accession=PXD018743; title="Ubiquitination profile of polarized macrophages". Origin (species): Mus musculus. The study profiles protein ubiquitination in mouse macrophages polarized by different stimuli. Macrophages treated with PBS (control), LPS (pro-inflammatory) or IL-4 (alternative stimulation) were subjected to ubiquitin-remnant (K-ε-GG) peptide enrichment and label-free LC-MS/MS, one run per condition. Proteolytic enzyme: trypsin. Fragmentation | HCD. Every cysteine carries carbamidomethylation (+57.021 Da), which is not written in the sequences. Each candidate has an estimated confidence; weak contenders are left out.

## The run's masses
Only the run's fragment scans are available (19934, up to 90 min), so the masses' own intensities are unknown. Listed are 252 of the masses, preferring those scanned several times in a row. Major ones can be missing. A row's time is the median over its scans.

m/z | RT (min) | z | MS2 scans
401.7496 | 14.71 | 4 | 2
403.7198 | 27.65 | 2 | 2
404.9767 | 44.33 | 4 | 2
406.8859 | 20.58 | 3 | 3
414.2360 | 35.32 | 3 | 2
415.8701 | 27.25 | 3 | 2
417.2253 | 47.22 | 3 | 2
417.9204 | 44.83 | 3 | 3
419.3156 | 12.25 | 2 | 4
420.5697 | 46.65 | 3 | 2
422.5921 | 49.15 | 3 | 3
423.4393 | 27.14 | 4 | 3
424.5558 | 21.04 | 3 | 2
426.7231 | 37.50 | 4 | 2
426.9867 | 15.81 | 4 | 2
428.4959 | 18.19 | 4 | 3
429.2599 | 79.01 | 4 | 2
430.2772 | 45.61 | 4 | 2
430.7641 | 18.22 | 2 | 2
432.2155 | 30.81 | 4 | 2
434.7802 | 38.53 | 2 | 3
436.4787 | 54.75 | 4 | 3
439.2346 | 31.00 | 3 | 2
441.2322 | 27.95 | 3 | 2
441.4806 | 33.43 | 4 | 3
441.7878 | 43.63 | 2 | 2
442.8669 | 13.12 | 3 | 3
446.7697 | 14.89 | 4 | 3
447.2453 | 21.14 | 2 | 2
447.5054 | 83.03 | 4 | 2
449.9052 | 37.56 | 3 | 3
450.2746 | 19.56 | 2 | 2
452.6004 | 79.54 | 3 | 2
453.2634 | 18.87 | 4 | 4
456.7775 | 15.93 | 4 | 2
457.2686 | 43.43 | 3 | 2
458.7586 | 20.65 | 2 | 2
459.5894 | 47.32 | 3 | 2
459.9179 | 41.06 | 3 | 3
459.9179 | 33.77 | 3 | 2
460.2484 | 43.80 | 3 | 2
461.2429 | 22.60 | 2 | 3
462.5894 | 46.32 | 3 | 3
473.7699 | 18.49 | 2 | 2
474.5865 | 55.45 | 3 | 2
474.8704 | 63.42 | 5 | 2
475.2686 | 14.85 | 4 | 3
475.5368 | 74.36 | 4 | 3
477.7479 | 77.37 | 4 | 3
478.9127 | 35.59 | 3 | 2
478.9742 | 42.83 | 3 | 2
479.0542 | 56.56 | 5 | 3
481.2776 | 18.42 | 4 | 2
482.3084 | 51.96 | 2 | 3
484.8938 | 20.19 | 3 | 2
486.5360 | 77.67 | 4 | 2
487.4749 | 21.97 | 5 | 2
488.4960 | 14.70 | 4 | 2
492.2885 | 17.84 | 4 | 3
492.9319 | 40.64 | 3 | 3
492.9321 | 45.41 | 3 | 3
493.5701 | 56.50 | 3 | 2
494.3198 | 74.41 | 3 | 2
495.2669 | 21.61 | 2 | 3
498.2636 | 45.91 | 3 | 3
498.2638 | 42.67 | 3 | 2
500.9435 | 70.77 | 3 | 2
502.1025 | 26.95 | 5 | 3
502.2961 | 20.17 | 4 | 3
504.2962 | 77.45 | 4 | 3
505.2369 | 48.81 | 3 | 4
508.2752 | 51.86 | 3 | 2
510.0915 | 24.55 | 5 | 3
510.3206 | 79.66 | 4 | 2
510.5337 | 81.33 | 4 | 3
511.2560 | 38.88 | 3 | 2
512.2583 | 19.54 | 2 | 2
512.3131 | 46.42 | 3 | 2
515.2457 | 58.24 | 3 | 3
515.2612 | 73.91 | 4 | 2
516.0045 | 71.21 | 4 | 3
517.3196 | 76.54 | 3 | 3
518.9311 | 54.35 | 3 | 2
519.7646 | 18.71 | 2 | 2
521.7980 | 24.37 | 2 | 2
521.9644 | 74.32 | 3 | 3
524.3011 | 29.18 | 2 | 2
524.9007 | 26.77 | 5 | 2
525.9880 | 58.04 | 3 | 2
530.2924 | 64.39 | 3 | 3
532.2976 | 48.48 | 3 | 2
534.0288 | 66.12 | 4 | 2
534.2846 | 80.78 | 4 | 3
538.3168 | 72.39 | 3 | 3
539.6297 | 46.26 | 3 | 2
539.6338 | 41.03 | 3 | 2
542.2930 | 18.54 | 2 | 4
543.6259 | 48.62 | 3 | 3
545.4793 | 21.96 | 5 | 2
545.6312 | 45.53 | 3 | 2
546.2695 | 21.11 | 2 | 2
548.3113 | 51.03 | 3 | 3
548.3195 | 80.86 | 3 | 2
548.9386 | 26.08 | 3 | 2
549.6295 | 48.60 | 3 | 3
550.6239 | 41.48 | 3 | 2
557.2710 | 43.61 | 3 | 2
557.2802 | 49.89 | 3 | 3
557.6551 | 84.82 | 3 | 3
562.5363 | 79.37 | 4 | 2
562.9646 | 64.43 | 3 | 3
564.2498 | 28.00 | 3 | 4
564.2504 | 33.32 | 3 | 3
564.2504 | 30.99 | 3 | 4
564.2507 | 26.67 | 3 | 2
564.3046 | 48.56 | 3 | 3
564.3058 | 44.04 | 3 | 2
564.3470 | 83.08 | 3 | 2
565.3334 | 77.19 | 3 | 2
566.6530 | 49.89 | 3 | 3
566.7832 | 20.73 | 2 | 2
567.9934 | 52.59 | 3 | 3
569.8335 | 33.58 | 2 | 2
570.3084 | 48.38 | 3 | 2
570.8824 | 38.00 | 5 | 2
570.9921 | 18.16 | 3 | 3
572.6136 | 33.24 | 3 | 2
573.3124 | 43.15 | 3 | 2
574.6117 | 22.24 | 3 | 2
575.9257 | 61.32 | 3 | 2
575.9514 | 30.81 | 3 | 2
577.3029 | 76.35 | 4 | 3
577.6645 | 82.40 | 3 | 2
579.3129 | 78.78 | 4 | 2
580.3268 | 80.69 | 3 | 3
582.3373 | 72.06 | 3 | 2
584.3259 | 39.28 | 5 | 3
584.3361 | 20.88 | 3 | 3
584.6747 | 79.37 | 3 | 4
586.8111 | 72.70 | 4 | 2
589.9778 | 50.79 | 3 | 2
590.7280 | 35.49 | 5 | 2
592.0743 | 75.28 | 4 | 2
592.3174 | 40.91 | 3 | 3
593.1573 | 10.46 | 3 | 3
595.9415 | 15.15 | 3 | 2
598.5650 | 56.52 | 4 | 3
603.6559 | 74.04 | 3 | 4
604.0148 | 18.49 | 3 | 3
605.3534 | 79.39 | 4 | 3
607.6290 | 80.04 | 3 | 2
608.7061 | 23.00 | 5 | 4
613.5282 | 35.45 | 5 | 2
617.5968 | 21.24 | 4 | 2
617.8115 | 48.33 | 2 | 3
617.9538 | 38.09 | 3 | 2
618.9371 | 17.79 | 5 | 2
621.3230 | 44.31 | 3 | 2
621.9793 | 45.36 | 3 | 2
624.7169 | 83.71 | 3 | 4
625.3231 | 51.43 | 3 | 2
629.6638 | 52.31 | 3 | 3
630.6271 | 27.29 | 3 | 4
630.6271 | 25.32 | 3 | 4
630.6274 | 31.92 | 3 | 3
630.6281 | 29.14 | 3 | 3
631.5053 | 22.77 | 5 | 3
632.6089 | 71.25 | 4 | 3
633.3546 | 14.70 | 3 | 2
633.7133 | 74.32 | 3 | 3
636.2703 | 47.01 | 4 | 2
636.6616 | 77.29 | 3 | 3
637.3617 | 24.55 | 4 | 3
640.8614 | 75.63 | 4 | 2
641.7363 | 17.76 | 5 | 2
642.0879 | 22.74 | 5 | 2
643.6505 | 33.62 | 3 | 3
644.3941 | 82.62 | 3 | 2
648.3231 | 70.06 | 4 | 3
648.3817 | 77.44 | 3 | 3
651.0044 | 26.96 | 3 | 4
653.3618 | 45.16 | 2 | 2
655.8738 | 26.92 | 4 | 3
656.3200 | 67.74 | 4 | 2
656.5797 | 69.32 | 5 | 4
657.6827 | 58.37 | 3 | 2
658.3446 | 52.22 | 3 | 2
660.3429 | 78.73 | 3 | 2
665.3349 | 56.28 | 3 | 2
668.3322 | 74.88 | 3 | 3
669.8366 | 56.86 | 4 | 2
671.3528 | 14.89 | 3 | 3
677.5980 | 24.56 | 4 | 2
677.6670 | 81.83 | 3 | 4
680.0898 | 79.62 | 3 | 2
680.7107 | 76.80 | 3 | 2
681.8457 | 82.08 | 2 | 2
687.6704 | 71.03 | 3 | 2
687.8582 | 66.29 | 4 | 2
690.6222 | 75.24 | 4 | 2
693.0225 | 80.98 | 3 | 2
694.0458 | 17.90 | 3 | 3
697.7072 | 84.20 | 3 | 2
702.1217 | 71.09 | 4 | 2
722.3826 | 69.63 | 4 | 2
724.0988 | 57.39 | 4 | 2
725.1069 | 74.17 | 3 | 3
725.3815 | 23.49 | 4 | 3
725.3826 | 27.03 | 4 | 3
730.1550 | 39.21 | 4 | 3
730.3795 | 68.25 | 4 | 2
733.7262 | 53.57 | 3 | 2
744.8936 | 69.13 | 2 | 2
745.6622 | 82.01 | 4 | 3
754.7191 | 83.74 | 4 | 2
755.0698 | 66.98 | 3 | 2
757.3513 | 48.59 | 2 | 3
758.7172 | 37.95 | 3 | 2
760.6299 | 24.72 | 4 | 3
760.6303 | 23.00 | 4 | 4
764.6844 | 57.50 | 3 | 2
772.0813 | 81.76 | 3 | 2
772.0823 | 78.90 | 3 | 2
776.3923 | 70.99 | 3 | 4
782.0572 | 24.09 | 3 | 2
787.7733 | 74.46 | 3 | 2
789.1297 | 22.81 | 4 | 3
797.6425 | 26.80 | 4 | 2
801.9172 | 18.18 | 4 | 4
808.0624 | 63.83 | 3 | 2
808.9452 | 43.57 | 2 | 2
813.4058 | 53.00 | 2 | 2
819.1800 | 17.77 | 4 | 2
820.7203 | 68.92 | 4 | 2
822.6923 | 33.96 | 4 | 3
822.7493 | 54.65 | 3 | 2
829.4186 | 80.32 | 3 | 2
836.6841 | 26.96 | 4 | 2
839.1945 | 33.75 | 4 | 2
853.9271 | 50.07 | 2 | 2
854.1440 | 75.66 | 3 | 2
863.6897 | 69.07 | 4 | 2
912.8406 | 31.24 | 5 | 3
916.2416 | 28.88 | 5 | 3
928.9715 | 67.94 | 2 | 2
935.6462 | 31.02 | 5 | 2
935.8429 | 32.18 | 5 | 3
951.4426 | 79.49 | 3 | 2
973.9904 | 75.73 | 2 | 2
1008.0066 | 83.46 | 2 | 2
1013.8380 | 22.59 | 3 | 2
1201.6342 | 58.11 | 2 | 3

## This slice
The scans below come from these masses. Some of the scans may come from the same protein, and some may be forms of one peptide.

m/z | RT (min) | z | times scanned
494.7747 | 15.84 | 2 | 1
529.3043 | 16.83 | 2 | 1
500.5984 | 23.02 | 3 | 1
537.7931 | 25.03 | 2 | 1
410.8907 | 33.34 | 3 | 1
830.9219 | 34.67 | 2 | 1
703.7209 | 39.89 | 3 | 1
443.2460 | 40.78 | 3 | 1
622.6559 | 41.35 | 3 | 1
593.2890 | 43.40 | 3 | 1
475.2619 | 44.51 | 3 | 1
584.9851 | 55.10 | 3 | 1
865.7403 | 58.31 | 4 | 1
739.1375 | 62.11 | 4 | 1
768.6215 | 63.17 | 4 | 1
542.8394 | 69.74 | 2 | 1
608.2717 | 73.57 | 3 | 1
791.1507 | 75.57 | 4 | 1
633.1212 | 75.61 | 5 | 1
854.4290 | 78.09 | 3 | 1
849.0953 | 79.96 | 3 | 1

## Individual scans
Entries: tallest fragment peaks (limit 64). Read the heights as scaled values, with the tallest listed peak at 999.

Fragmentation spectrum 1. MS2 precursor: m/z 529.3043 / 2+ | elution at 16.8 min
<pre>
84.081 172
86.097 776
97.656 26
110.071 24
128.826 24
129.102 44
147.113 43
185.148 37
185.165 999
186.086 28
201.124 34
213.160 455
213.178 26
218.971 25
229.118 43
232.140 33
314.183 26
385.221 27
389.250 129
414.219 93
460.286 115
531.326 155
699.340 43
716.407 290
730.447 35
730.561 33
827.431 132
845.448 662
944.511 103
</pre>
Peptide candidates:
* IVEGQAAK(+114.04)K 0.99
Fragment ions:
<pre>
84.081 172 [immonium K-NH3]
86.097 776 [immonium L/I]
97.656 26 [?]
110.071 24 [?]
128.826 24 [?]
129.102 44 [y1-H2O]
147.113 43 [y1]
185.148 37 [?]
185.165 999 [a2]
186.086 28 [GQ internal]
201.124 34 [VE-CO internal]
213.160 455 [b2]
213.178 26 [?]
218.971 25 [?]
229.118 43 [VE internal]
232.140 33 [?]
314.183 26 [AK(+114.04) internal]
385.221 27 [AAK(+114.04) internal]
389.250 129 [y2]
414.219 93 [y7-H2O++]
460.286 115 [y3]
531.326 155 [y4]
699.340 43 [?]
716.407 290 [y6]
730.447 35 [?]
730.561 33 [?]
827.431 132 [y7-H2O]
845.448 662 [y7]
944.511 103 [y8]
</pre>

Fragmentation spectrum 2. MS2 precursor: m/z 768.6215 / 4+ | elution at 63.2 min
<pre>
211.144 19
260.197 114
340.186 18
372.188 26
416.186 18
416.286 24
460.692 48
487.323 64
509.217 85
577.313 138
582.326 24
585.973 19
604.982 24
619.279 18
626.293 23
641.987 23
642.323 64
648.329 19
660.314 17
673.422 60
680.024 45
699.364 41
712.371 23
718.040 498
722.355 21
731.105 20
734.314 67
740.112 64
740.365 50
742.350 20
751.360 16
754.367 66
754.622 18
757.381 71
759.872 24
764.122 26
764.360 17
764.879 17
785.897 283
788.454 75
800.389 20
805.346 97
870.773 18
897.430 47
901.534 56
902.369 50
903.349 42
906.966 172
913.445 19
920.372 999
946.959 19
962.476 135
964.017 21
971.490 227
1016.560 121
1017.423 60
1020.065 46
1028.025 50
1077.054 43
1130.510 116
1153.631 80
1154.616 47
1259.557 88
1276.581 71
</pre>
Peptide candidates:
* DAFERGEDPLEK(+114.04)GCTVHDLDSVAGVLK 0.99
Fragment ions:
<pre>
211.144 19 [PL internal]
260.197 114 [y2]
340.186 18 [PLE internal]
372.188 26 [EK(+114.04) internal]
416.186 18 [?]
416.286 24 [y4]
460.692 48 [b8++]
487.323 64 [y5]
509.217 85 [b9++]
577.313 138 [y11++]
582.326 24 [PLEK(+114.04) internal]
585.973 19 [?]
604.982 24 [y16+++]
619.279 18 [b5]
626.293 23 [?]
641.987 23 [?]
642.323 64 [?]
648.329 19 [?]
660.314 17 [?]
673.422 60 [y7]
680.024 45 [?]
699.364 41 [?]
712.371 23 [?]
718.040 498 [y19+++]
722.355 21 [?]
731.105 20 [?]
734.314 67 [?]
740.112 64 [?]
740.365 50 [?]
742.350 20 [b12-H2O++]
751.360 16 [?]
754.367 66 [?]
754.622 18 [?]
757.381 71 [y14++]
759.872 24 [?]
764.122 26 [prec-H2O++++]
764.360 17 [prec-NH3++++]
764.879 17 [?]
785.897 283 [y15++]
788.454 75 [y8]
800.389 20 [?]
805.346 97 [b7]
870.773 18 [?]
897.430 47 [?]
901.534 56 [y9]
902.369 50 [b8-H2O]
903.349 42 [b8-NH3]
906.966 172 [y16++]
913.445 19 [y24+++]
920.372 999 [b8]
946.959 19 [?]
962.476 135 [y25+++]
964.017 21 [?]
971.490 227 [y17++]
1016.560 121 [y10]
1017.423 60 [b9]
1020.065 46 [?]
1028.025 50 [y18++]
1077.054 43 [?]
1130.510 116 [b10]
1153.631 80 [?]
1154.616 47 [?]
1259.557 88 [b11]
1276.581 71 [?]
</pre>

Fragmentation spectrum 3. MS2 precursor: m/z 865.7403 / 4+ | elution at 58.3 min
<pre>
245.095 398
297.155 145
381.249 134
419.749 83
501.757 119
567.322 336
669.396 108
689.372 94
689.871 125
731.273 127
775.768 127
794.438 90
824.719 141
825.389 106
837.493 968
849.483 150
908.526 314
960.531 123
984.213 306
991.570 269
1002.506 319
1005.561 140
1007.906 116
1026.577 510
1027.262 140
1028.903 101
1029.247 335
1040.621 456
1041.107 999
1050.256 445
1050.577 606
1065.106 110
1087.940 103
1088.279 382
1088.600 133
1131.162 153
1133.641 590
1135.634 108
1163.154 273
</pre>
Peptide candidates: no reliable match

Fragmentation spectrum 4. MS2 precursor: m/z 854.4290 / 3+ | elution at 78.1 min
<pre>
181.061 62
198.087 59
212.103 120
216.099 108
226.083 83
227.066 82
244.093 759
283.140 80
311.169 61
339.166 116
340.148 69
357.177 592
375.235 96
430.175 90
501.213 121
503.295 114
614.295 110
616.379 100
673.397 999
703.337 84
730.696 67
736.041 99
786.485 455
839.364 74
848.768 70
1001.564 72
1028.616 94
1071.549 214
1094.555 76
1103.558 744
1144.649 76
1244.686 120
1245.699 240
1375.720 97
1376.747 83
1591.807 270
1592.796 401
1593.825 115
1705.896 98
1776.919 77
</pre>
Peptide candidates:
* QDLPNAM(+15.99)AISEMTDK(+114.04)LGLQSLR 0.98
Fragment ions:
<pre>
181.061 62 [?]
198.087 59 [?]
212.103 120 [PN internal]
216.099 108 [a2]
226.083 83 [b2-H2O]
227.066 82 [b2-NH3]
244.093 759 [b2]
283.140 80 [PNA internal]
311.169 61 [?]
339.166 116 [b3-H2O]
340.148 69 [b3-NH3]
357.177 592 [b3]
375.235 96 [y3]
430.175 90 [PNAM(+15.99) internal]
501.213 121 [PNAM(+15.99)A internal]
503.295 114 [y4]
614.295 110 [PNAM(+15.99)AI internal]
616.379 100 [y5]
673.397 999 [y6]
703.337 84 [?]
730.696 67 [?]
736.041 99 [?]
786.485 455 [y7]
839.364 74 [b8-H2O]
848.768 70 [?]
1001.564 72 [?]
1028.616 94 [y8]
1071.549 214 [?]
1094.555 76 [y19-NH3++]
1103.558 744 [?]
1144.649 76 [?]
1244.686 120 [y10]
1245.699 240 [?]
1375.720 97 [y11]
1376.747 83 [?]
1591.807 270 [y13]
1592.796 401 [y13 M+1]
1593.825 115 [?]
1705.896 98 [?]
1776.919 77 [?]
</pre>

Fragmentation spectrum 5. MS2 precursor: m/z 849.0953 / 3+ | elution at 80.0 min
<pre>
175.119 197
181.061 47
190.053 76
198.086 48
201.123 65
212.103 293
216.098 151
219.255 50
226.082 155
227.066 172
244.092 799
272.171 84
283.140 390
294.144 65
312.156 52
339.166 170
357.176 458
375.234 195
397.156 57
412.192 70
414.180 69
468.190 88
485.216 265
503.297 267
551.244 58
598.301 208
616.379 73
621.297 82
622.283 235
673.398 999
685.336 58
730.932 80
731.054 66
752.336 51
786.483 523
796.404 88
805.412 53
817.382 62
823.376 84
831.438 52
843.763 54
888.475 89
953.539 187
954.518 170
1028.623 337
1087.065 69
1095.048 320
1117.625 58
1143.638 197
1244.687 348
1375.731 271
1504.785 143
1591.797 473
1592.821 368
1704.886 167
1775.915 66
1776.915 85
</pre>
Against scan 4, this peptide measures about 16.00 Da lighter. The peaks in common include that scan's y4, y5, y6, y7, y8, y10, y11 and y13.
Peptide candidates:
* QDLPNAMAISEMTDK(+114.04)LGLQSLR 0.99
Fragment ions:
<pre>
175.119 197 [y1]
181.061 47 [?]
190.053 76 [?]
198.086 48 [?]
201.123 65 [IS internal]
212.103 293 [PN internal]
216.098 151 [a2]
219.255 50 [?]
226.082 155 [b2-H2O]
227.066 172 [b2-NH3]
244.092 799 [b2]
272.171 84 [?]
283.140 390 [PNA internal]
294.144 65 [?]
312.156 52 [?]
339.166 170 [b3-H2O]
357.176 458 [b3]
375.234 195 [y3]
397.156 57 [?]
412.192 70 [?]
414.180 69 [PNAM internal]
468.190 88 [?]
485.216 265 [PNAMA internal]
503.297 267 [y4]
551.244 58 [b5-NH3]
598.301 208 [PNAMAI internal]
616.379 73 [y5]
621.297 82 [b6-H2O]
622.283 235 [b6-NH3]
673.398 999 [y6]
685.336 58 [?]
730.932 80 [?]
731.054 66 [?]
752.336 51 [b7-H2O]
786.483 523 [y7]
796.404 88 [y13++]
805.412 53 [?]
817.382 62 [?]
823.376 84 [b8-H2O]
831.438 52 [?]
843.763 54 [?]
888.475 89 [y15++]
953.539 187 [?]
954.518 170 [?]
1028.623 337 [y8]
1087.065 69 [?]
1095.048 320 [y19++]
1117.625 58 [?]
1143.638 197 [y9]
1244.687 348 [y10]
1375.731 271 [y11]
1504.785 143 [y12]
1591.797 473 [y13]
1592.821 368 [?]
1704.886 167 [y14]
1775.915 66 [y15]
1776.915 85 [y15 M+1]
</pre>

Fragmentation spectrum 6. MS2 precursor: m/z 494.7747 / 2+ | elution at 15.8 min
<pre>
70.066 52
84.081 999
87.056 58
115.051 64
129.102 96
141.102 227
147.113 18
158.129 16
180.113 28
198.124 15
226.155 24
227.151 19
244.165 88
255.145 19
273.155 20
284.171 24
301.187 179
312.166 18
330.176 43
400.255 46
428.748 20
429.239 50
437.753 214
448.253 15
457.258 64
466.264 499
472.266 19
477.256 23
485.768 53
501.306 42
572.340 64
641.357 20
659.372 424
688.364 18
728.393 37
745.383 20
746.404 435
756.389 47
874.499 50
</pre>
Peptide candidates:
* K(+114.04)SSATVGPK 0.99
Fragment ions:
<pre>
70.066 52 [immonium P]
84.081 999 [immonium K-NH3]
87.056 58 [?]
115.051 64 [?]
129.102 96 [y1-H2O]
141.102 227 [?]
147.113 18 [y1]
158.129 16 [?]
180.113 28 [?]
198.124 15 [?]
226.155 24 [y2-H2O]
227.151 19 [?]
244.165 88 [y2]
255.145 19 [?]
273.155 20 [?]
284.171 24 [?]
301.187 179 [y3]
312.166 18 [b2-H2O]
330.176 43 [b2]
400.255 46 [y4]
428.748 20 [?]
429.239 50 [?]
437.753 214 [?]
448.253 15 [?]
457.258 64 [?]
466.264 499 [?]
472.266 19 [?]
477.256 23 [?]
485.768 53 [prec-H2O++]
501.306 42 [y5]
572.340 64 [y6]
641.357 20 [y7-H2O]
659.372 424 [y7]
688.364 18 [b6]
728.393 37 [y8-H2O]
745.383 20 [b7]
746.404 435 [y8]
756.389 47 [?]
874.499 50 [?]
</pre>

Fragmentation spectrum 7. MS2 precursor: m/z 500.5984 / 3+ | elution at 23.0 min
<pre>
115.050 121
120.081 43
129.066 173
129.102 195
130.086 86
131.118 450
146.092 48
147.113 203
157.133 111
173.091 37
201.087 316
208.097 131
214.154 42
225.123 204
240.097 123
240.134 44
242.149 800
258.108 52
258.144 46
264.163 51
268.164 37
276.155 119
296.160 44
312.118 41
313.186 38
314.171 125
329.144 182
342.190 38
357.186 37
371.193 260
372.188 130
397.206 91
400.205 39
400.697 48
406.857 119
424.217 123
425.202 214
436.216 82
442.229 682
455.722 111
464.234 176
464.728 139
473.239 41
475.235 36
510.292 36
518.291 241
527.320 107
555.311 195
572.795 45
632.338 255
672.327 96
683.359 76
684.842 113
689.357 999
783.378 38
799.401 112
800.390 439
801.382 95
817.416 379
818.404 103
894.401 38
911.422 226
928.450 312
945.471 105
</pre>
Peptide candidates:
* LQEAIQQGNK(+114.04)EK 0.99
Fragment ions:
<pre>
115.050 121 [?]
120.081 43 [?]
129.066 173 [?]
129.102 195 [y1-H2O]
130.086 86 [y1-NH3]
131.118 450 [?]
146.092 48 [?]
147.113 203 [y1]
157.133 111 [?]
173.091 37 [EA-CO internal]
201.087 316 [EA internal]
208.097 131 [?]
214.154 42 [a2]
225.123 204 [b2-NH3]
240.097 123 [QE-H2O internal]
240.134 44 [?]
242.149 800 [b2]
258.108 52 [QE internal]
258.144 46 [y2-H2O]
264.163 51 [?]
268.164 37 [?]
276.155 119 [y2]
296.160 44 [EAI-H2O internal]
312.118 41 [?]
313.186 38 [AIQ internal]
314.171 125 [EAI internal]
329.144 182 [QEA internal]
342.190 38 [?]
357.186 37 [NK(+114.04) internal]
371.193 260 [b3]
372.188 130 [K(+114.04)E internal]
397.206 91 [?]
400.205 39 [y6-H2O++]
400.697 48 [y6-NH3++]
406.857 119 [?]
424.217 123 [b4-H2O]
425.202 214 [b4-NH3]
436.216 82 [?]
442.229 682 [b4]
455.722 111 [?]
464.234 176 [y7-H2O++]
464.728 139 [y7-NH3++]
473.239 41 [y7++]
475.235 36 [?]
510.292 36 [?]
518.291 241 [y3]
527.320 107 [a5]
555.311 195 [b5]
572.795 45 [?]
632.338 255 [y4]
672.327 96 [y5-NH3]
683.359 76 [?]
684.842 113 [y11-H2O++]
689.357 999 [y5]
783.378 38 [?]
799.401 112 [y6-H2O]
800.390 439 [y6-NH3]
801.382 95 [?]
817.416 379 [y6]
818.404 103 [?]
894.401 38 [?]
911.422 226 [?]
928.450 312 [y7-NH3]
945.471 105 [y7]
</pre>

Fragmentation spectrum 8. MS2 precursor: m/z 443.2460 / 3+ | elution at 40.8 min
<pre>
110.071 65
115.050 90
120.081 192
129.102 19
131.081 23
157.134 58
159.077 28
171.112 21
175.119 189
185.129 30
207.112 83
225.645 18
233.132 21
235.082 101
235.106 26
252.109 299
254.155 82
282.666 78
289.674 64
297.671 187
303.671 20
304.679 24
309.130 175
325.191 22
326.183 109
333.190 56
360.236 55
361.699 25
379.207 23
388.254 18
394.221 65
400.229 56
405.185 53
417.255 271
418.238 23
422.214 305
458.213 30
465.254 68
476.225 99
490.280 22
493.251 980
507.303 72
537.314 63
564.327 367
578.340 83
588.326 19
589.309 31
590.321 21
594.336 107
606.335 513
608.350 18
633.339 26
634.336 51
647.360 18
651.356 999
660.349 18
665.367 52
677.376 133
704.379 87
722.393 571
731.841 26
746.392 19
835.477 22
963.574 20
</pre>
Peptide candidates:
* NHGLALASFK(+114.04)R 0.99
Fragment ions:
<pre>
110.071 65 [immonium H]
115.050 90 [?]
120.081 192 [immonium F]
129.102 19 [?]
131.081 23 [AS-CO internal]
157.134 58 [LA-CO internal]
159.077 28 [AS internal]
171.112 21 [GL internal]
175.119 189 [y1]
185.129 30 [LA internal]
207.112 83 [SF-CO internal]
225.645 18 [?]
233.132 21 [?]
235.082 101 [b2-NH3]
235.106 26 [SF internal]
252.109 299 [b2]
254.155 82 [?]
282.666 78 [y3++]
289.674 64 [?]
297.671 187 [?]
303.671 20 [b6++]
304.679 24 [?]
309.130 175 [b3]
325.191 22 [?]
326.183 109 [y4++]
333.190 56 [?]
360.236 55 [?]
361.699 25 [y5++]
379.207 23 [HGLA internal]
388.254 18 [?]
394.221 65 [a4]
400.229 56 [y2-NH3]
405.185 53 [b4-NH3]
417.255 271 [y2]
418.238 23 [y6++]
422.214 305 [b4]
458.213 30 [?]
465.254 68 [a5]
476.225 99 [b5-NH3]
490.280 22 [?]
493.251 980 [b5]
507.303 72 [?]
537.314 63 [?]
564.327 367 [y3]
578.340 83 [a6]
588.326 19 [b6-H2O]
589.309 31 [b6-NH3]
590.321 21 [?]
594.336 107 [?]
606.335 513 [b6]
608.350 18 [?]
633.339 26 [?]
634.336 51 [y4-NH3]
647.360 18 [?]
651.356 999 [y4]
660.349 18 [b7-NH3]
665.367 52 [?]
677.376 133 [b7]
704.379 87 [y5-H2O]
722.393 571 [y5]
731.841 26 [?]
746.392 19 [b8-H2O]
835.477 22 [y6]
963.574 20 [?]
</pre>

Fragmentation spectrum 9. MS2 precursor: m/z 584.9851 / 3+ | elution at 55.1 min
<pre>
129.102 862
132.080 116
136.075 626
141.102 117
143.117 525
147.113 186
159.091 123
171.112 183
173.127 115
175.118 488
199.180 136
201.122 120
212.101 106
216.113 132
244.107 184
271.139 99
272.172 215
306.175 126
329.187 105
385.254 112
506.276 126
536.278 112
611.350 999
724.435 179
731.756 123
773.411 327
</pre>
Peptide candidates:
* AVSAVK(+114.04)NMNLPEIPR 0.99
Fragment ions:
<pre>
129.102 862 [?]
132.080 116 [?]
136.075 626 [?]
141.102 117 [?]
143.117 525 [a2]
147.113 186 [?]
159.091 123 [?]
171.112 183 [b2]
173.127 115 [?]
175.118 488 [y1]
199.180 136 [?]
201.122 120 [?]
212.101 106 [?]
216.113 132 [?]
244.107 184 [?]
271.139 99 [?]
272.172 215 [y2]
306.175 126 [y5++]
329.187 105 [?]
385.254 112 [y3]
506.276 126 [?]
536.278 112 [?]
611.350 999 [y5]
724.435 179 [y6]
731.756 123 [?]
773.411 327 [?]
</pre>

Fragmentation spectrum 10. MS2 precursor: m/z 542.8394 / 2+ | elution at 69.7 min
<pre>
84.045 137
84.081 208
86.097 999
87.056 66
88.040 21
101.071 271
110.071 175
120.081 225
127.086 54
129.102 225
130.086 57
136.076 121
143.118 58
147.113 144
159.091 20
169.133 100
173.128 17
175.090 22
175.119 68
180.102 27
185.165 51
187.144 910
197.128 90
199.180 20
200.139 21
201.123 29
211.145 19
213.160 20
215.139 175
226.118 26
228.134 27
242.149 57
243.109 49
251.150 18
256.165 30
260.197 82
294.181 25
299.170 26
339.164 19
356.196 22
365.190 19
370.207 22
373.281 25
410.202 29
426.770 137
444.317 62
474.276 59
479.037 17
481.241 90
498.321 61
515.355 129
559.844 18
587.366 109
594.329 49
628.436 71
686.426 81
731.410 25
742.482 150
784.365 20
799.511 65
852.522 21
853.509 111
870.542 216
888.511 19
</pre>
Peptide candidates:
* TLQNIAALLK 0.99
Fragment ions:
<pre>
84.045 137 [immonium Q-NH3]
84.081 208 [immonium K-NH3]
86.097 999 [immonium L/I]
87.056 66 [immonium N]
88.040 21 [?]
101.071 271 [immonium Q]
110.071 175 [?]
120.081 225 [?]
127.086 54 [?]
129.102 225 [y1-H2O]
130.086 57 [y1-NH3]
136.076 121 [?]
143.118 58 [?]
147.113 144 [y1]
159.091 20 [?]
169.133 100 [?]
173.128 17 [?]
175.090 22 [?]
175.119 68 [?]
180.102 27 [?]
185.165 51 [?]
187.144 910 [a2]
197.128 90 [b2-H2O]
199.180 20 [?]
200.139 21 [NI-CO internal]
201.123 29 [?]
211.145 19 [?]
213.160 20 [?]
215.139 175 [b2]
226.118 26 [?]
228.134 27 [NI internal]
242.149 57 [LQ internal]
243.109 49 [QN internal]
251.150 18 [?]
256.165 30 [IAA internal]
260.197 82 [y2]
294.181 25 [?]
299.170 26 [NIA internal]
339.164 19 [?]
356.196 22 [?]
365.190 19 [?]
370.207 22 [NIAA internal]
373.281 25 [y3]
410.202 29 [?]
426.770 137 [?]
444.317 62 [y4]
474.276 59 [?]
479.037 17 [?]
481.241 90 [?]
498.321 61 [?]
515.355 129 [y5]
559.844 18 [?]
587.366 109 [?]
594.329 49 [?]
628.436 71 [y6]
686.426 81 [?]
731.410 25 [?]
742.482 150 [y7]
784.365 20 [?]
799.511 65 [?]
852.522 21 [?]
853.509 111 [y8-NH3]
870.542 216 [y8]
888.511 19 [?]
</pre>

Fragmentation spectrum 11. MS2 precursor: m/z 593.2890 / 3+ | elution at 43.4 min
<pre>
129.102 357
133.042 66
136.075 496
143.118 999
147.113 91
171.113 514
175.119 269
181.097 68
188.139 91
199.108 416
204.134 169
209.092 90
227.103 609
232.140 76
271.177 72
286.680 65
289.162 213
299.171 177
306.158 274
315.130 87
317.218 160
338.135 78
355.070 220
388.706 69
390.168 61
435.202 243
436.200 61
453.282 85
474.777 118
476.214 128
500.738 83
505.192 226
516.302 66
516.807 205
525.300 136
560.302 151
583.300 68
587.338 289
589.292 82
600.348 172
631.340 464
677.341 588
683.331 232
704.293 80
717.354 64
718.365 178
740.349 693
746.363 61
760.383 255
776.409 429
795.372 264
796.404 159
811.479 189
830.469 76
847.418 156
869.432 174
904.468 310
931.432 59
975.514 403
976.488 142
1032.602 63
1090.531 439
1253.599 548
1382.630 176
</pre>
Peptide candidates:
* GLQPEYDAQVK(+114.04)EMR 0.99
Fragment ions:
<pre>
129.102 357 [?]
133.042 66 [?]
136.075 496 [immonium Y]
143.118 999 [a2]
147.113 91 [?]
171.113 514 [b2]
175.119 269 [y1]
181.097 68 [?]
188.139 91 [?]
199.108 416 [PE-CO internal]
204.134 169 [?]
209.092 90 [PE-H2O internal]
227.103 609 [PE internal]
232.140 76 [?]
271.177 72 [a3]
286.680 65 [?]
289.162 213 [?]
299.171 177 [b3]
306.158 274 [y2]
315.130 87 [DAQ internal]
317.218 160 [?]
338.135 78 [?]
355.070 220 [?]
388.706 69 [y5++]
390.168 61 [PEY internal]
435.202 243 [y3]
436.200 61 [?]
453.282 85 [?]
474.777 118 [?]
476.214 128 [?]
500.738 83 [?]
505.192 226 [PEYD internal]
516.302 66 [?]
516.807 205 [?]
525.300 136 [?]
560.302 151 [?]
583.300 68 [?]
587.338 289 [?]
589.292 82 [?]
600.348 172 [?]
631.340 464 [?]
677.341 588 [y4]
683.331 232 [?]
704.293 80 [PEYDAQ internal]
717.354 64 [?]
718.365 178 [?]
740.349 693 [y11++]
746.363 61 [?]
760.383 255 [?]
776.409 429 [y5]
795.372 264 [y12-H2O++]
796.404 159 [?]
811.479 189 [?]
830.469 76 [?]
847.418 156 [?]
869.432 174 [?]
904.468 310 [y6]
931.432 59 [?]
975.514 403 [y7]
976.488 142 [?]
1032.602 63 [?]
1090.531 439 [y8]
1253.599 548 [y9]
1382.630 176 [y10]
</pre>

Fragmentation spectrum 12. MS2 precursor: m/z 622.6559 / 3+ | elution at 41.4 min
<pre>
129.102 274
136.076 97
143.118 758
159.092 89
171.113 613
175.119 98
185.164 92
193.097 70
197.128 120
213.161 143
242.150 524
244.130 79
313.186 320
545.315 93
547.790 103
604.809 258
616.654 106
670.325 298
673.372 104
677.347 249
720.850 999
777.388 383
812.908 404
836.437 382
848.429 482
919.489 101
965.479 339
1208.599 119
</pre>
Peptide candidates:
* GLAAITMDKEYQQK(+114.04)R 0.99
Fragment ions:
<pre>
129.102 274 [?]
136.076 97 [immonium Y]
143.118 758 [a2]
159.092 89 [?]
171.113 613 [b2]
175.119 98 [y1]
185.164 92 [?]
193.097 70 [?]
197.128 120 [?]
213.161 143 [?]
242.150 524 [b3]
244.130 79 [DK internal]
313.186 320 [b4]
545.315 93 [y3]
547.790 103 [?]
604.809 258 [y8++]
616.654 106 [prec-H2O+++]
670.325 298 [y9++]
673.372 104 [y4]
677.347 249 [?]
720.850 999 [y10++]
777.388 383 [y11++]
812.908 404 [y12++]
836.437 382 [y5]
848.429 482 [y13++]
919.489 101 [?]
965.479 339 [y6]
1208.599 119 [y8]
</pre>

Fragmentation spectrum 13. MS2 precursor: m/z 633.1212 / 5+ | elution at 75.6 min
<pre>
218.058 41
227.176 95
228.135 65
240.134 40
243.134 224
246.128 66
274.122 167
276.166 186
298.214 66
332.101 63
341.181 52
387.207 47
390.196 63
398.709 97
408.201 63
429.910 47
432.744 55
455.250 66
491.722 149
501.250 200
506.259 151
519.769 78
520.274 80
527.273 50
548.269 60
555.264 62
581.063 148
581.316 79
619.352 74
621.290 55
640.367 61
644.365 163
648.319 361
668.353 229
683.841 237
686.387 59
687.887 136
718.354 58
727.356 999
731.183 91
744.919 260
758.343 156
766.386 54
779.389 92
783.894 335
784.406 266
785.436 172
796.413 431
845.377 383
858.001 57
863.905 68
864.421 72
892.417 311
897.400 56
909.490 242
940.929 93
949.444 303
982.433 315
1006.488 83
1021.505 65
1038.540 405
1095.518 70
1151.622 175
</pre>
Peptide candidates:
* NGVHFLQLELINGCLSASLLHSHDTETR 0.99
Fragment ions:
<pre>
218.058 41 [GC internal]
227.176 95 [LI internal]
228.135 65 [IN internal]
240.134 40 [?]
243.134 224 [LE internal]
246.128 66 [CL-CO internal]
274.122 167 [CL internal]
276.166 186 [y2]
298.214 66 [?]
332.101 63 [NGC internal]
341.181 52 [?]
387.207 47 [?]
390.196 63 [b4-H2O]
398.709 97 [b7++]
408.201 63 [b4]
429.910 47 [?]
432.744 55 [?]
455.250 66 [b8++]
491.722 149 [y8++]
501.250 200 [?]
506.259 151 [y4]
519.769 78 [b9++]
520.274 80 [b9++ M+1]
527.273 50 [a5]
548.269 60 [y9++]
555.264 62 [b5]
581.063 148 [?]
581.316 79 [?]
619.352 74 [?]
621.290 55 [y5]
640.367 61 [?]
644.365 163 [?]
648.319 361 [y11++]
668.353 229 [b6]
683.841 237 [y12++]
686.387 59 [?]
687.887 136 [?]
718.354 58 [y13-H2O++]
727.356 999 [y13++]
731.183 91 [?]
744.919 260 [?]
758.343 156 [y6]
766.386 54 [?]
779.389 92 [b7-NH3]
783.894 335 [y14++]
784.406 266 [?]
785.436 172 [?]
796.413 431 [b7]
845.377 383 [y7]
858.001 57 [?]
863.905 68 [y15++]
864.421 72 [?]
892.417 311 [y16++]
897.400 56 [?]
909.490 242 [b8]
940.929 93 [y17-NH3++]
949.444 303 [y17++]
982.433 315 [y8]
1006.488 83 [?]
1021.505 65 [b9-NH3]
1038.540 405 [b9]
1095.518 70 [y9]
1151.622 175 [b10]
</pre>

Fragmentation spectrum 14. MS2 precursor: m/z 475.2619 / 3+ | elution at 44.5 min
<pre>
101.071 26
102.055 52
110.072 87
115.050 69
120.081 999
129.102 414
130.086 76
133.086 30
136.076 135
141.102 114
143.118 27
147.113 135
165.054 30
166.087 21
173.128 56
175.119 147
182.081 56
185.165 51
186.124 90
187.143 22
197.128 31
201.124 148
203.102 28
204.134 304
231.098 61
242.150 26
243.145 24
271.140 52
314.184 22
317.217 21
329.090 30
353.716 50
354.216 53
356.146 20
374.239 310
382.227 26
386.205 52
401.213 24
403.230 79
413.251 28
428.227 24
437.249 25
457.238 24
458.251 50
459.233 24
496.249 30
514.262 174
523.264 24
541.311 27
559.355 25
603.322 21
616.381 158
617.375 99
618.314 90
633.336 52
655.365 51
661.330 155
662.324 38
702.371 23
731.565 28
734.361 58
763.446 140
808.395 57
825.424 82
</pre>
Peptide candidates:
* KEGAAGFFK(+114.04)GIGK 0.99
Fragment ions:
<pre>
101.071 26 [?]
102.055 52 [immonium E]
110.072 87 [?]
115.050 69 [?]
120.081 999 [immonium F]
129.102 414 [y1-H2O]
130.086 76 [y1-NH3]
133.086 30 [?]
136.076 135 [?]
141.102 114 [?]
143.118 27 [?]
147.113 135 [y1]
165.054 30 [?]
166.087 21 [?]
173.128 56 [?]
175.119 147 [?]
182.081 56 [?]
185.165 51 [?]
186.124 90 [y2-H2O]
187.143 22 [?]
197.128 31 [?]
201.124 148 [?]
203.102 28 [?]
204.134 304 [y2]
231.098 61 [?]
242.150 26 [?]
243.145 24 [?]
271.140 52 [?]
314.184 22 [?]
317.217 21 [y3]
329.090 30 [?]
353.716 50 [?]
354.216 53 [?]
356.146 20 [?]
374.239 310 [y4]
382.227 26 [y6++]
386.205 52 [b4]
401.213 24 [?]
403.230 79 [?]
413.251 28 [K(+114.04)GI internal]
428.227 24 [?]
437.249 25 [?]
457.238 24 [b5]
458.251 50 [?]
459.233 24 [?]
496.249 30 [b6-H2O]
514.262 174 [b6]
523.264 24 [?]
541.311 27 [?]
559.355 25 [?]
603.322 21 [?]
616.381 158 [y5]
617.375 99 [?]
618.314 90 [?]
633.336 52 [a7]
655.365 51 [?]
661.330 155 [b7]
662.324 38 [?]
702.371 23 [?]
731.565 28 [?]
734.361 58 [?]
763.446 140 [y6]
808.395 57 [b8]
825.424 82 [?]
</pre>

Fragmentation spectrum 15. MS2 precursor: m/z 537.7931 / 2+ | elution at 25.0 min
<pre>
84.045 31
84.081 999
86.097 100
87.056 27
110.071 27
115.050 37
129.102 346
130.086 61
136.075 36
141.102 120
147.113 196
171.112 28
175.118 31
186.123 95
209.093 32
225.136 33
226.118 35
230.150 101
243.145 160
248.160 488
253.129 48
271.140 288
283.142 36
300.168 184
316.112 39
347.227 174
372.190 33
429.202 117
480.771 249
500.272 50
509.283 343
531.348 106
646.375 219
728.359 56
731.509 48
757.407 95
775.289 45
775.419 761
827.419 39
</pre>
Peptide candidates:
* GK(+114.04)EDALVTK 0.99
Fragment ions:
<pre>
84.045 31 [immonium E-H2O]
84.081 999 [immonium K-NH3]
86.097 100 [immonium L/I]
87.056 27 [?]
110.071 27 [?]
115.050 37 [?]
129.102 346 [y1-H2O]
130.086 61 [y1-NH3]
136.075 36 [?]
141.102 120 [?]
147.113 196 [y1]
171.112 28 [?]
175.118 31 [?]
186.123 95 [?]
209.093 32 [?]
225.136 33 [?]
226.118 35 [?]
230.150 101 [y2-H2O]
243.145 160 [?]
248.160 488 [y2]
253.129 48 [?]
271.140 288 [?]
283.142 36 [b2-NH3]
300.168 184 [b2]
316.112 39 [EDA internal]
347.227 174 [y3]
372.190 33 [K(+114.04)E internal]
429.202 117 [b3]
480.771 249 [?]
500.272 50 [y8-H2O++]
509.283 343 [y8++]
531.348 106 [y5]
646.375 219 [y6]
728.359 56 [b6]
731.509 48 [?]
757.407 95 [y7-H2O]
775.289 45 [?]
775.419 761 [y7]
827.419 39 [b7]
</pre>

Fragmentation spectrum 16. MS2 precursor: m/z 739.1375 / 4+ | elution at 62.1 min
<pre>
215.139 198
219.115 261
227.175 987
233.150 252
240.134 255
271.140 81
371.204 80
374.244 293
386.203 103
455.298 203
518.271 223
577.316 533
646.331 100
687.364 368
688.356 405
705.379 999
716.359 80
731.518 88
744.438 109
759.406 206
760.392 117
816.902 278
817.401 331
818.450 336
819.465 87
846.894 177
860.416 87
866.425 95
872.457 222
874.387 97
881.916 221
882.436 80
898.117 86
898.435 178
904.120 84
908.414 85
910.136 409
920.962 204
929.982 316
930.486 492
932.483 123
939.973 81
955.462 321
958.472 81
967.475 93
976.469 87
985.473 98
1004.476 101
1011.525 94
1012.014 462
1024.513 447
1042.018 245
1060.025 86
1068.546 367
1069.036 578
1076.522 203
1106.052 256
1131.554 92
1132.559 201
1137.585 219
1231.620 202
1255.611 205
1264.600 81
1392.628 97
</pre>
Peptide candidates: unknown

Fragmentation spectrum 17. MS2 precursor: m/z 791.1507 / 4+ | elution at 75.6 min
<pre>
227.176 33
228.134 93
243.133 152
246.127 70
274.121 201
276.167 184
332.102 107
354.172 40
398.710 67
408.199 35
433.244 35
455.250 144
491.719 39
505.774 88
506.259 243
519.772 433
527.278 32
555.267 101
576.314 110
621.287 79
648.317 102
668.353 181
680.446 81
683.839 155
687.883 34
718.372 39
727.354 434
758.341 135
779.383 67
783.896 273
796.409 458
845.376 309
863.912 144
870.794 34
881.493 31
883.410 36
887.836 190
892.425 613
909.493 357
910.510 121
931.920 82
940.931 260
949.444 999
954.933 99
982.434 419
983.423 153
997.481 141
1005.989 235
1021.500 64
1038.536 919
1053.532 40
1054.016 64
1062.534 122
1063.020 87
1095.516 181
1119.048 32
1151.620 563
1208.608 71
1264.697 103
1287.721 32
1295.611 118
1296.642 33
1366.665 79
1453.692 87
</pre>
Same neutral mass as scan 13, at another charge and at about the same time. Shared peaks include that scan's y9, y11++, y12++, y13++, y14++, y15++, y16++ and y17++.
Peptide candidates:
* NGVHFLQLELINGCLSASLLHSHDTETR 0.99
Fragment ions:
<pre>
227.176 33 [LI internal]
228.134 93 [IN internal]
243.133 152 [LE internal]
246.127 70 [CL-CO internal]
274.121 201 [CL internal]
276.167 184 [y2]
332.102 107 [NGC internal]
354.172 40 [?]
398.710 67 [b7++]
408.199 35 [b4]
433.244 35 [?]
455.250 144 [b8++]
491.719 39 [y8++]
505.774 88 [?]
506.259 243 [y4]
519.772 433 [b9++]
527.278 32 [?]
555.267 101 [b5]
576.314 110 [b10++]
621.287 79 [y5]
648.317 102 [y11++]
668.353 181 [b6]
680.446 81 [?]
683.839 155 [y12++]
687.883 34 [?]
718.372 39 [?]
727.354 434 [y13++]
758.341 135 [y6]
779.383 67 [b7-NH3]
783.896 273 [y14++]
796.409 458 [b7]
845.376 309 [y7]
863.912 144 [y15++]
870.794 34 [?]
881.493 31 [a8]
883.410 36 [y16-H2O++]
887.836 190 [?]
892.425 613 [y16++]
909.493 357 [b8]
910.510 121 [?]
931.920 82 [?]
940.931 260 [y17-NH3++]
949.444 999 [y17++]
954.933 99 [?]
982.434 419 [y8]
983.423 153 [?]
997.481 141 [y18-NH3++]
1005.989 235 [y18++]
1021.500 64 [b9-NH3]
1038.536 919 [b9]
1053.532 40 [y19-H2O++]
1054.016 64 [y19-NH3++]
1062.534 122 [y19++]
1063.020 87 [?]
1095.516 181 [y9]
1119.048 32 [?]
1151.620 563 [b10]
1208.608 71 [y10]
1264.697 103 [b11]
1287.721 32 [?]
1295.611 118 [?]
1296.642 33 [?]
1366.665 79 [y12]
1453.692 87 [y13]
</pre>

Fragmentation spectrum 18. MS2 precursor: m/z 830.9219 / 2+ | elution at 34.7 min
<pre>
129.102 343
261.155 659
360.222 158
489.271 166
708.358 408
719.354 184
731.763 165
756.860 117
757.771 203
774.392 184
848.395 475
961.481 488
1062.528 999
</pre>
Peptide candidates:
* LDQK(+114.04)TIETEEVNK 0.99
Fragment ions:
<pre>
129.102 343 [y1-H2O]
261.155 659 [y2]
360.222 158 [y3]
489.271 166 [y4]
708.358 408 [y11-NH3++]
719.354 184 [y6]
731.763 165 [?]
756.860 117 [?]
757.771 203 [?]
774.392 184 [?]
848.395 475 [y7]
961.481 488 [y8]
1062.528 999 [y9]
</pre>

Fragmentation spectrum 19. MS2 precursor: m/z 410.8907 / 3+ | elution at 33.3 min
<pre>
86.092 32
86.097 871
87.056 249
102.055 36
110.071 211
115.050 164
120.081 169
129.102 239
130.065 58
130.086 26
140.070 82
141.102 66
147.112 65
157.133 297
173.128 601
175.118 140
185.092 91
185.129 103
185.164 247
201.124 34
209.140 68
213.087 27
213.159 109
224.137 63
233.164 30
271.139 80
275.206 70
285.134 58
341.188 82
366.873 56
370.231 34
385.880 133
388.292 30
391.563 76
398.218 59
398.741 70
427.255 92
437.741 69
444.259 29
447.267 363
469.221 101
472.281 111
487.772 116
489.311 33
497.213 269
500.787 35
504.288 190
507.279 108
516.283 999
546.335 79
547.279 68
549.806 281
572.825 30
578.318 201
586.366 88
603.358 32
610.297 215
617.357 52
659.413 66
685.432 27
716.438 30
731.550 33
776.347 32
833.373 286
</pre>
Peptide candidates:
* ETFHLVSK(+114.04)R 0.90
Fragment ions:
<pre>
86.092 32 [?]
86.097 871 [immonium L/I]
87.056 249 [?]
102.055 36 [a1]
110.071 211 [immonium H]
115.050 164 [?]
120.081 169 [immonium F]
129.102 239 [?]
130.065 58 [?]
130.086 26 [?]
140.070 82 [?]
141.102 66 [?]
147.112 65 [?]
157.133 297 [?]
173.128 601 [?]
175.118 140 [y1]
185.092 91 [?]
185.129 103 [?]
185.164 247 [?]
201.124 34 [?]
209.140 68 [?]
213.087 27 [b2-H2O]
213.159 109 [?]
224.137 63 [?]
233.164 30 [?]
271.139 80 [?]
275.206 70 [?]
285.134 58 [?]
341.188 82 [?]
366.873 56 [?]
370.231 34 [?]
385.880 133 [?]
388.292 30 [?]
391.563 76 [?]
398.218 59 [FHL internal]
398.741 70 [?]
427.255 92 [y6++]
437.741 69 [?]
444.259 29 [?]
447.267 363 [?]
469.221 101 [?]
472.281 111 [?]
487.772 116 [?]
489.311 33 [?]
497.213 269 [b4-H2O]
500.787 35 [y7++]
504.288 190 [y3]
507.279 108 [?]
516.283 999 [?]
546.335 79 [?]
547.279 68 [?]
549.806 281 [?]
572.825 30 [?]
578.318 201 [?]
586.366 88 [?]
603.358 32 [y4]
610.297 215 [b5-H2O]
617.357 52 [?]
659.413 66 [?]
685.432 27 [?]
716.438 30 [y5]
731.550 33 [?]
776.347 32 [?]
833.373 286 [?]
</pre>

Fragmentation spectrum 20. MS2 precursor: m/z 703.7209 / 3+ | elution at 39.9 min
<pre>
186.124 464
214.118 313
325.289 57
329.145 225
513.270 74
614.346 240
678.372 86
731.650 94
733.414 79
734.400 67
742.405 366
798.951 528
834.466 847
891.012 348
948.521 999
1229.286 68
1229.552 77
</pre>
Peptide candidates:
* NVDLAIQQGK(+114.04)QRPTGLTR 0.90
Fragment ions:
<pre>
186.124 464 [a2]
214.118 313 [b2]
325.289 57 [?]
329.145 225 [b3]
513.270 74 [b5]
614.346 240 [y10++]
678.372 86 [y11++]
731.650 94 [?]
733.414 79 [?]
734.400 67 [?]
742.405 366 [y12++]
798.951 528 [y13++]
834.466 847 [y14++]
891.012 348 [y15++]
948.521 999 [y16++]
1229.286 68 [?]
1229.552 77 [?]
</pre>

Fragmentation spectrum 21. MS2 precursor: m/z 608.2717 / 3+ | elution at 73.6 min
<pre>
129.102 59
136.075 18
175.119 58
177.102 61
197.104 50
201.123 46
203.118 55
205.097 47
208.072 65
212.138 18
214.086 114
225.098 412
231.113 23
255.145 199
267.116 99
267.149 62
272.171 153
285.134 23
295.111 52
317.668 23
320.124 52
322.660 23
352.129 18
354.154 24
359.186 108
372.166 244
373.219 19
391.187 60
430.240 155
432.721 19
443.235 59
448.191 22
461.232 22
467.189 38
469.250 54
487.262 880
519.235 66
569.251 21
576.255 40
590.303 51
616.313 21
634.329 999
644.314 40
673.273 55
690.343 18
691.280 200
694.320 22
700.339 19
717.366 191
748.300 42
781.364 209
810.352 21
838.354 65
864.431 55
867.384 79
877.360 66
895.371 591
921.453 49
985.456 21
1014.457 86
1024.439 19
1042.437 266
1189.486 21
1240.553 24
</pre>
Peptide candidates:
* SHFFGDFGFM(+15.99)FGGTPR 0.99
Fragment ions:
<pre>
129.102 59 [?]
136.075 18 [?]
175.119 58 [y1]
177.102 61 [FG-CO internal]
197.104 50 [a2]
201.123 46 [?]
203.118 55 [?]
205.097 47 [FG internal]
208.072 65 [?]
212.138 18 [?]
214.086 114 [?]
225.098 412 [b2]
231.113 23 [?]
255.145 199 [y2-NH3]
267.116 99 [FM(+15.99)-CO internal]
267.149 62 [?]
272.171 153 [y2]
285.134 23 [HF internal]
295.111 52 [FM(+15.99) internal]
317.668 23 [y6++]
320.124 52 [FGD internal]
322.660 23 [?]
352.129 18 [GFM(+15.99) internal]
354.154 24 [b3-H2O]
359.186 108 [y7-CH4SO++]
372.166 244 [b3]
373.219 19 [y3]
391.187 60 [y7++]
430.240 155 [y4]
432.721 19 [?]
443.235 59 [?]
448.191 22 [b8++]
461.232 22 [?]
467.189 38 [FFGD internal]
469.250 54 [y5-H2O]
487.262 880 [y5]
519.235 66 [b4]
569.251 21 [?]
576.255 40 [b5]
590.303 51 [?]
616.313 21 [y6-H2O]
634.329 999 [y6]
644.314 40 [?]
673.273 55 [b6-H2O]
690.343 18 [?]
691.280 200 [b6]
694.320 22 [?]
700.339 19 [?]
717.366 191 [y7-CH4SO]
748.300 42 [?]
781.364 209 [y7]
810.352 21 [a7]
838.354 65 [b7]
864.431 55 [y8-CH4SO]
867.384 79 [?]
877.360 66 [b8-H2O]
895.371 591 [b8]
921.453 49 [y9-CH4SO]
985.456 21 [y9]
1014.457 86 [?]
1024.439 19 [b9-H2O]
1042.437 266 [b9]
1189.486 21 [?]
1240.553 24 [?]
</pre>

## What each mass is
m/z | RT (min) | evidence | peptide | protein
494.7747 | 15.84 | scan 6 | K(+114.04)SSATVGPK | H2ax
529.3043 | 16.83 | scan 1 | IVEGQAAK(+114.04)K | Tsen34
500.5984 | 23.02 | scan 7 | LQEAIQQGNK(+114.04)EK | Arhgap4
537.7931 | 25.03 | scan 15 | GK(+114.04)EDALVTK | Fbl
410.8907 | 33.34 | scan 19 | ETFHLVSK(+114.04)R | Ap3s1
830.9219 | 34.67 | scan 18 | LDQK(+114.04)TIETEEVNK | Arhgap4
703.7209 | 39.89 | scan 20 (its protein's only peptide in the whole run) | NVDLAIQQGK(+114.04)QRPTGLTR | Dmxl1 (rests on one peptide)
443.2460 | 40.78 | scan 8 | NHGLALASFK(+114.04)R | Tsen34
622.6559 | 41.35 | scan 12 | GLAAITMDKEYQQK(+114.04)R | Vps13c
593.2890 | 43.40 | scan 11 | GLQPEYDAQVK(+114.04)EMR | Arhgap4
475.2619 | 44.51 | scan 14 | KEGAAGFFK(+114.04)GIGK | Vps13c
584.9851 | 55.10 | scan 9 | AVSAVK(+114.04)NMNLPEIPR | Ap3s1
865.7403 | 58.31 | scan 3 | unassigned | -
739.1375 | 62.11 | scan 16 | unassigned | -
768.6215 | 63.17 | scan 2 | DAFERGEDPLEK(+114.04)GCTVHDLDSVAGVLK | Arhgap4
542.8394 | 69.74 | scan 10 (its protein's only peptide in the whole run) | TLQNIAALLK | Cog7 (rests on one peptide)
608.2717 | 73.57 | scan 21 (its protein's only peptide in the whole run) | SHFFGDFGFM(+15.99)FGGTPR | Dnajb11 (rests on one peptide)
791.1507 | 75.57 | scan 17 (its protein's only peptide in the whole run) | NGVHFLQLELINGCLSASLLHSHDTETR | Preb (rests on one peptide)
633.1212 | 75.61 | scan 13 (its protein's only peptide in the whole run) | NGVHFLQLELINGCLSASLLHSHDTETR | Preb (rests on one peptide)
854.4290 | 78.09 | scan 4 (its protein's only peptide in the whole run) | QDLPNAM(+15.99)AISEMTDK(+114.04)LGLQSLR | Arf4 (rests on one peptide)
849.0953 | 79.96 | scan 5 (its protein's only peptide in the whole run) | QDLPNAMAISEMTDK(+114.04)LGLQSLR | Arf4 (rests on one peptide)

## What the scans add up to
- Scans 1 and 8: 2 peptides of tRNA-splicing endonuclease subunit Sen34 (Tsen34, Q8BMZ5). These scans cover residues 78-88 and 116-124 of its 316 residues.
- Scans 2, 7, 11 and 18: 4 peptides of Rho GTPase activating protein 4 (Arhgap4, B1AUY3). These scans cover residues 12-25, 390-402, 485-496 and 577-603 of its 965 residues.
- Scans 9 and 19: 2 peptides of AP-3 complex subunit sigma-1 (Ap3s1, Q9DCR2). These scans cover residues 34-42 and 161-175 of its 193 residues.
- Scans 12 and 14: 2 peptides of Intermembrane lipid transfer protein VPS13C (Vps13c, Q8BX70). These scans cover residues 3483-3497 and 3540-3552 of its 3748 residues.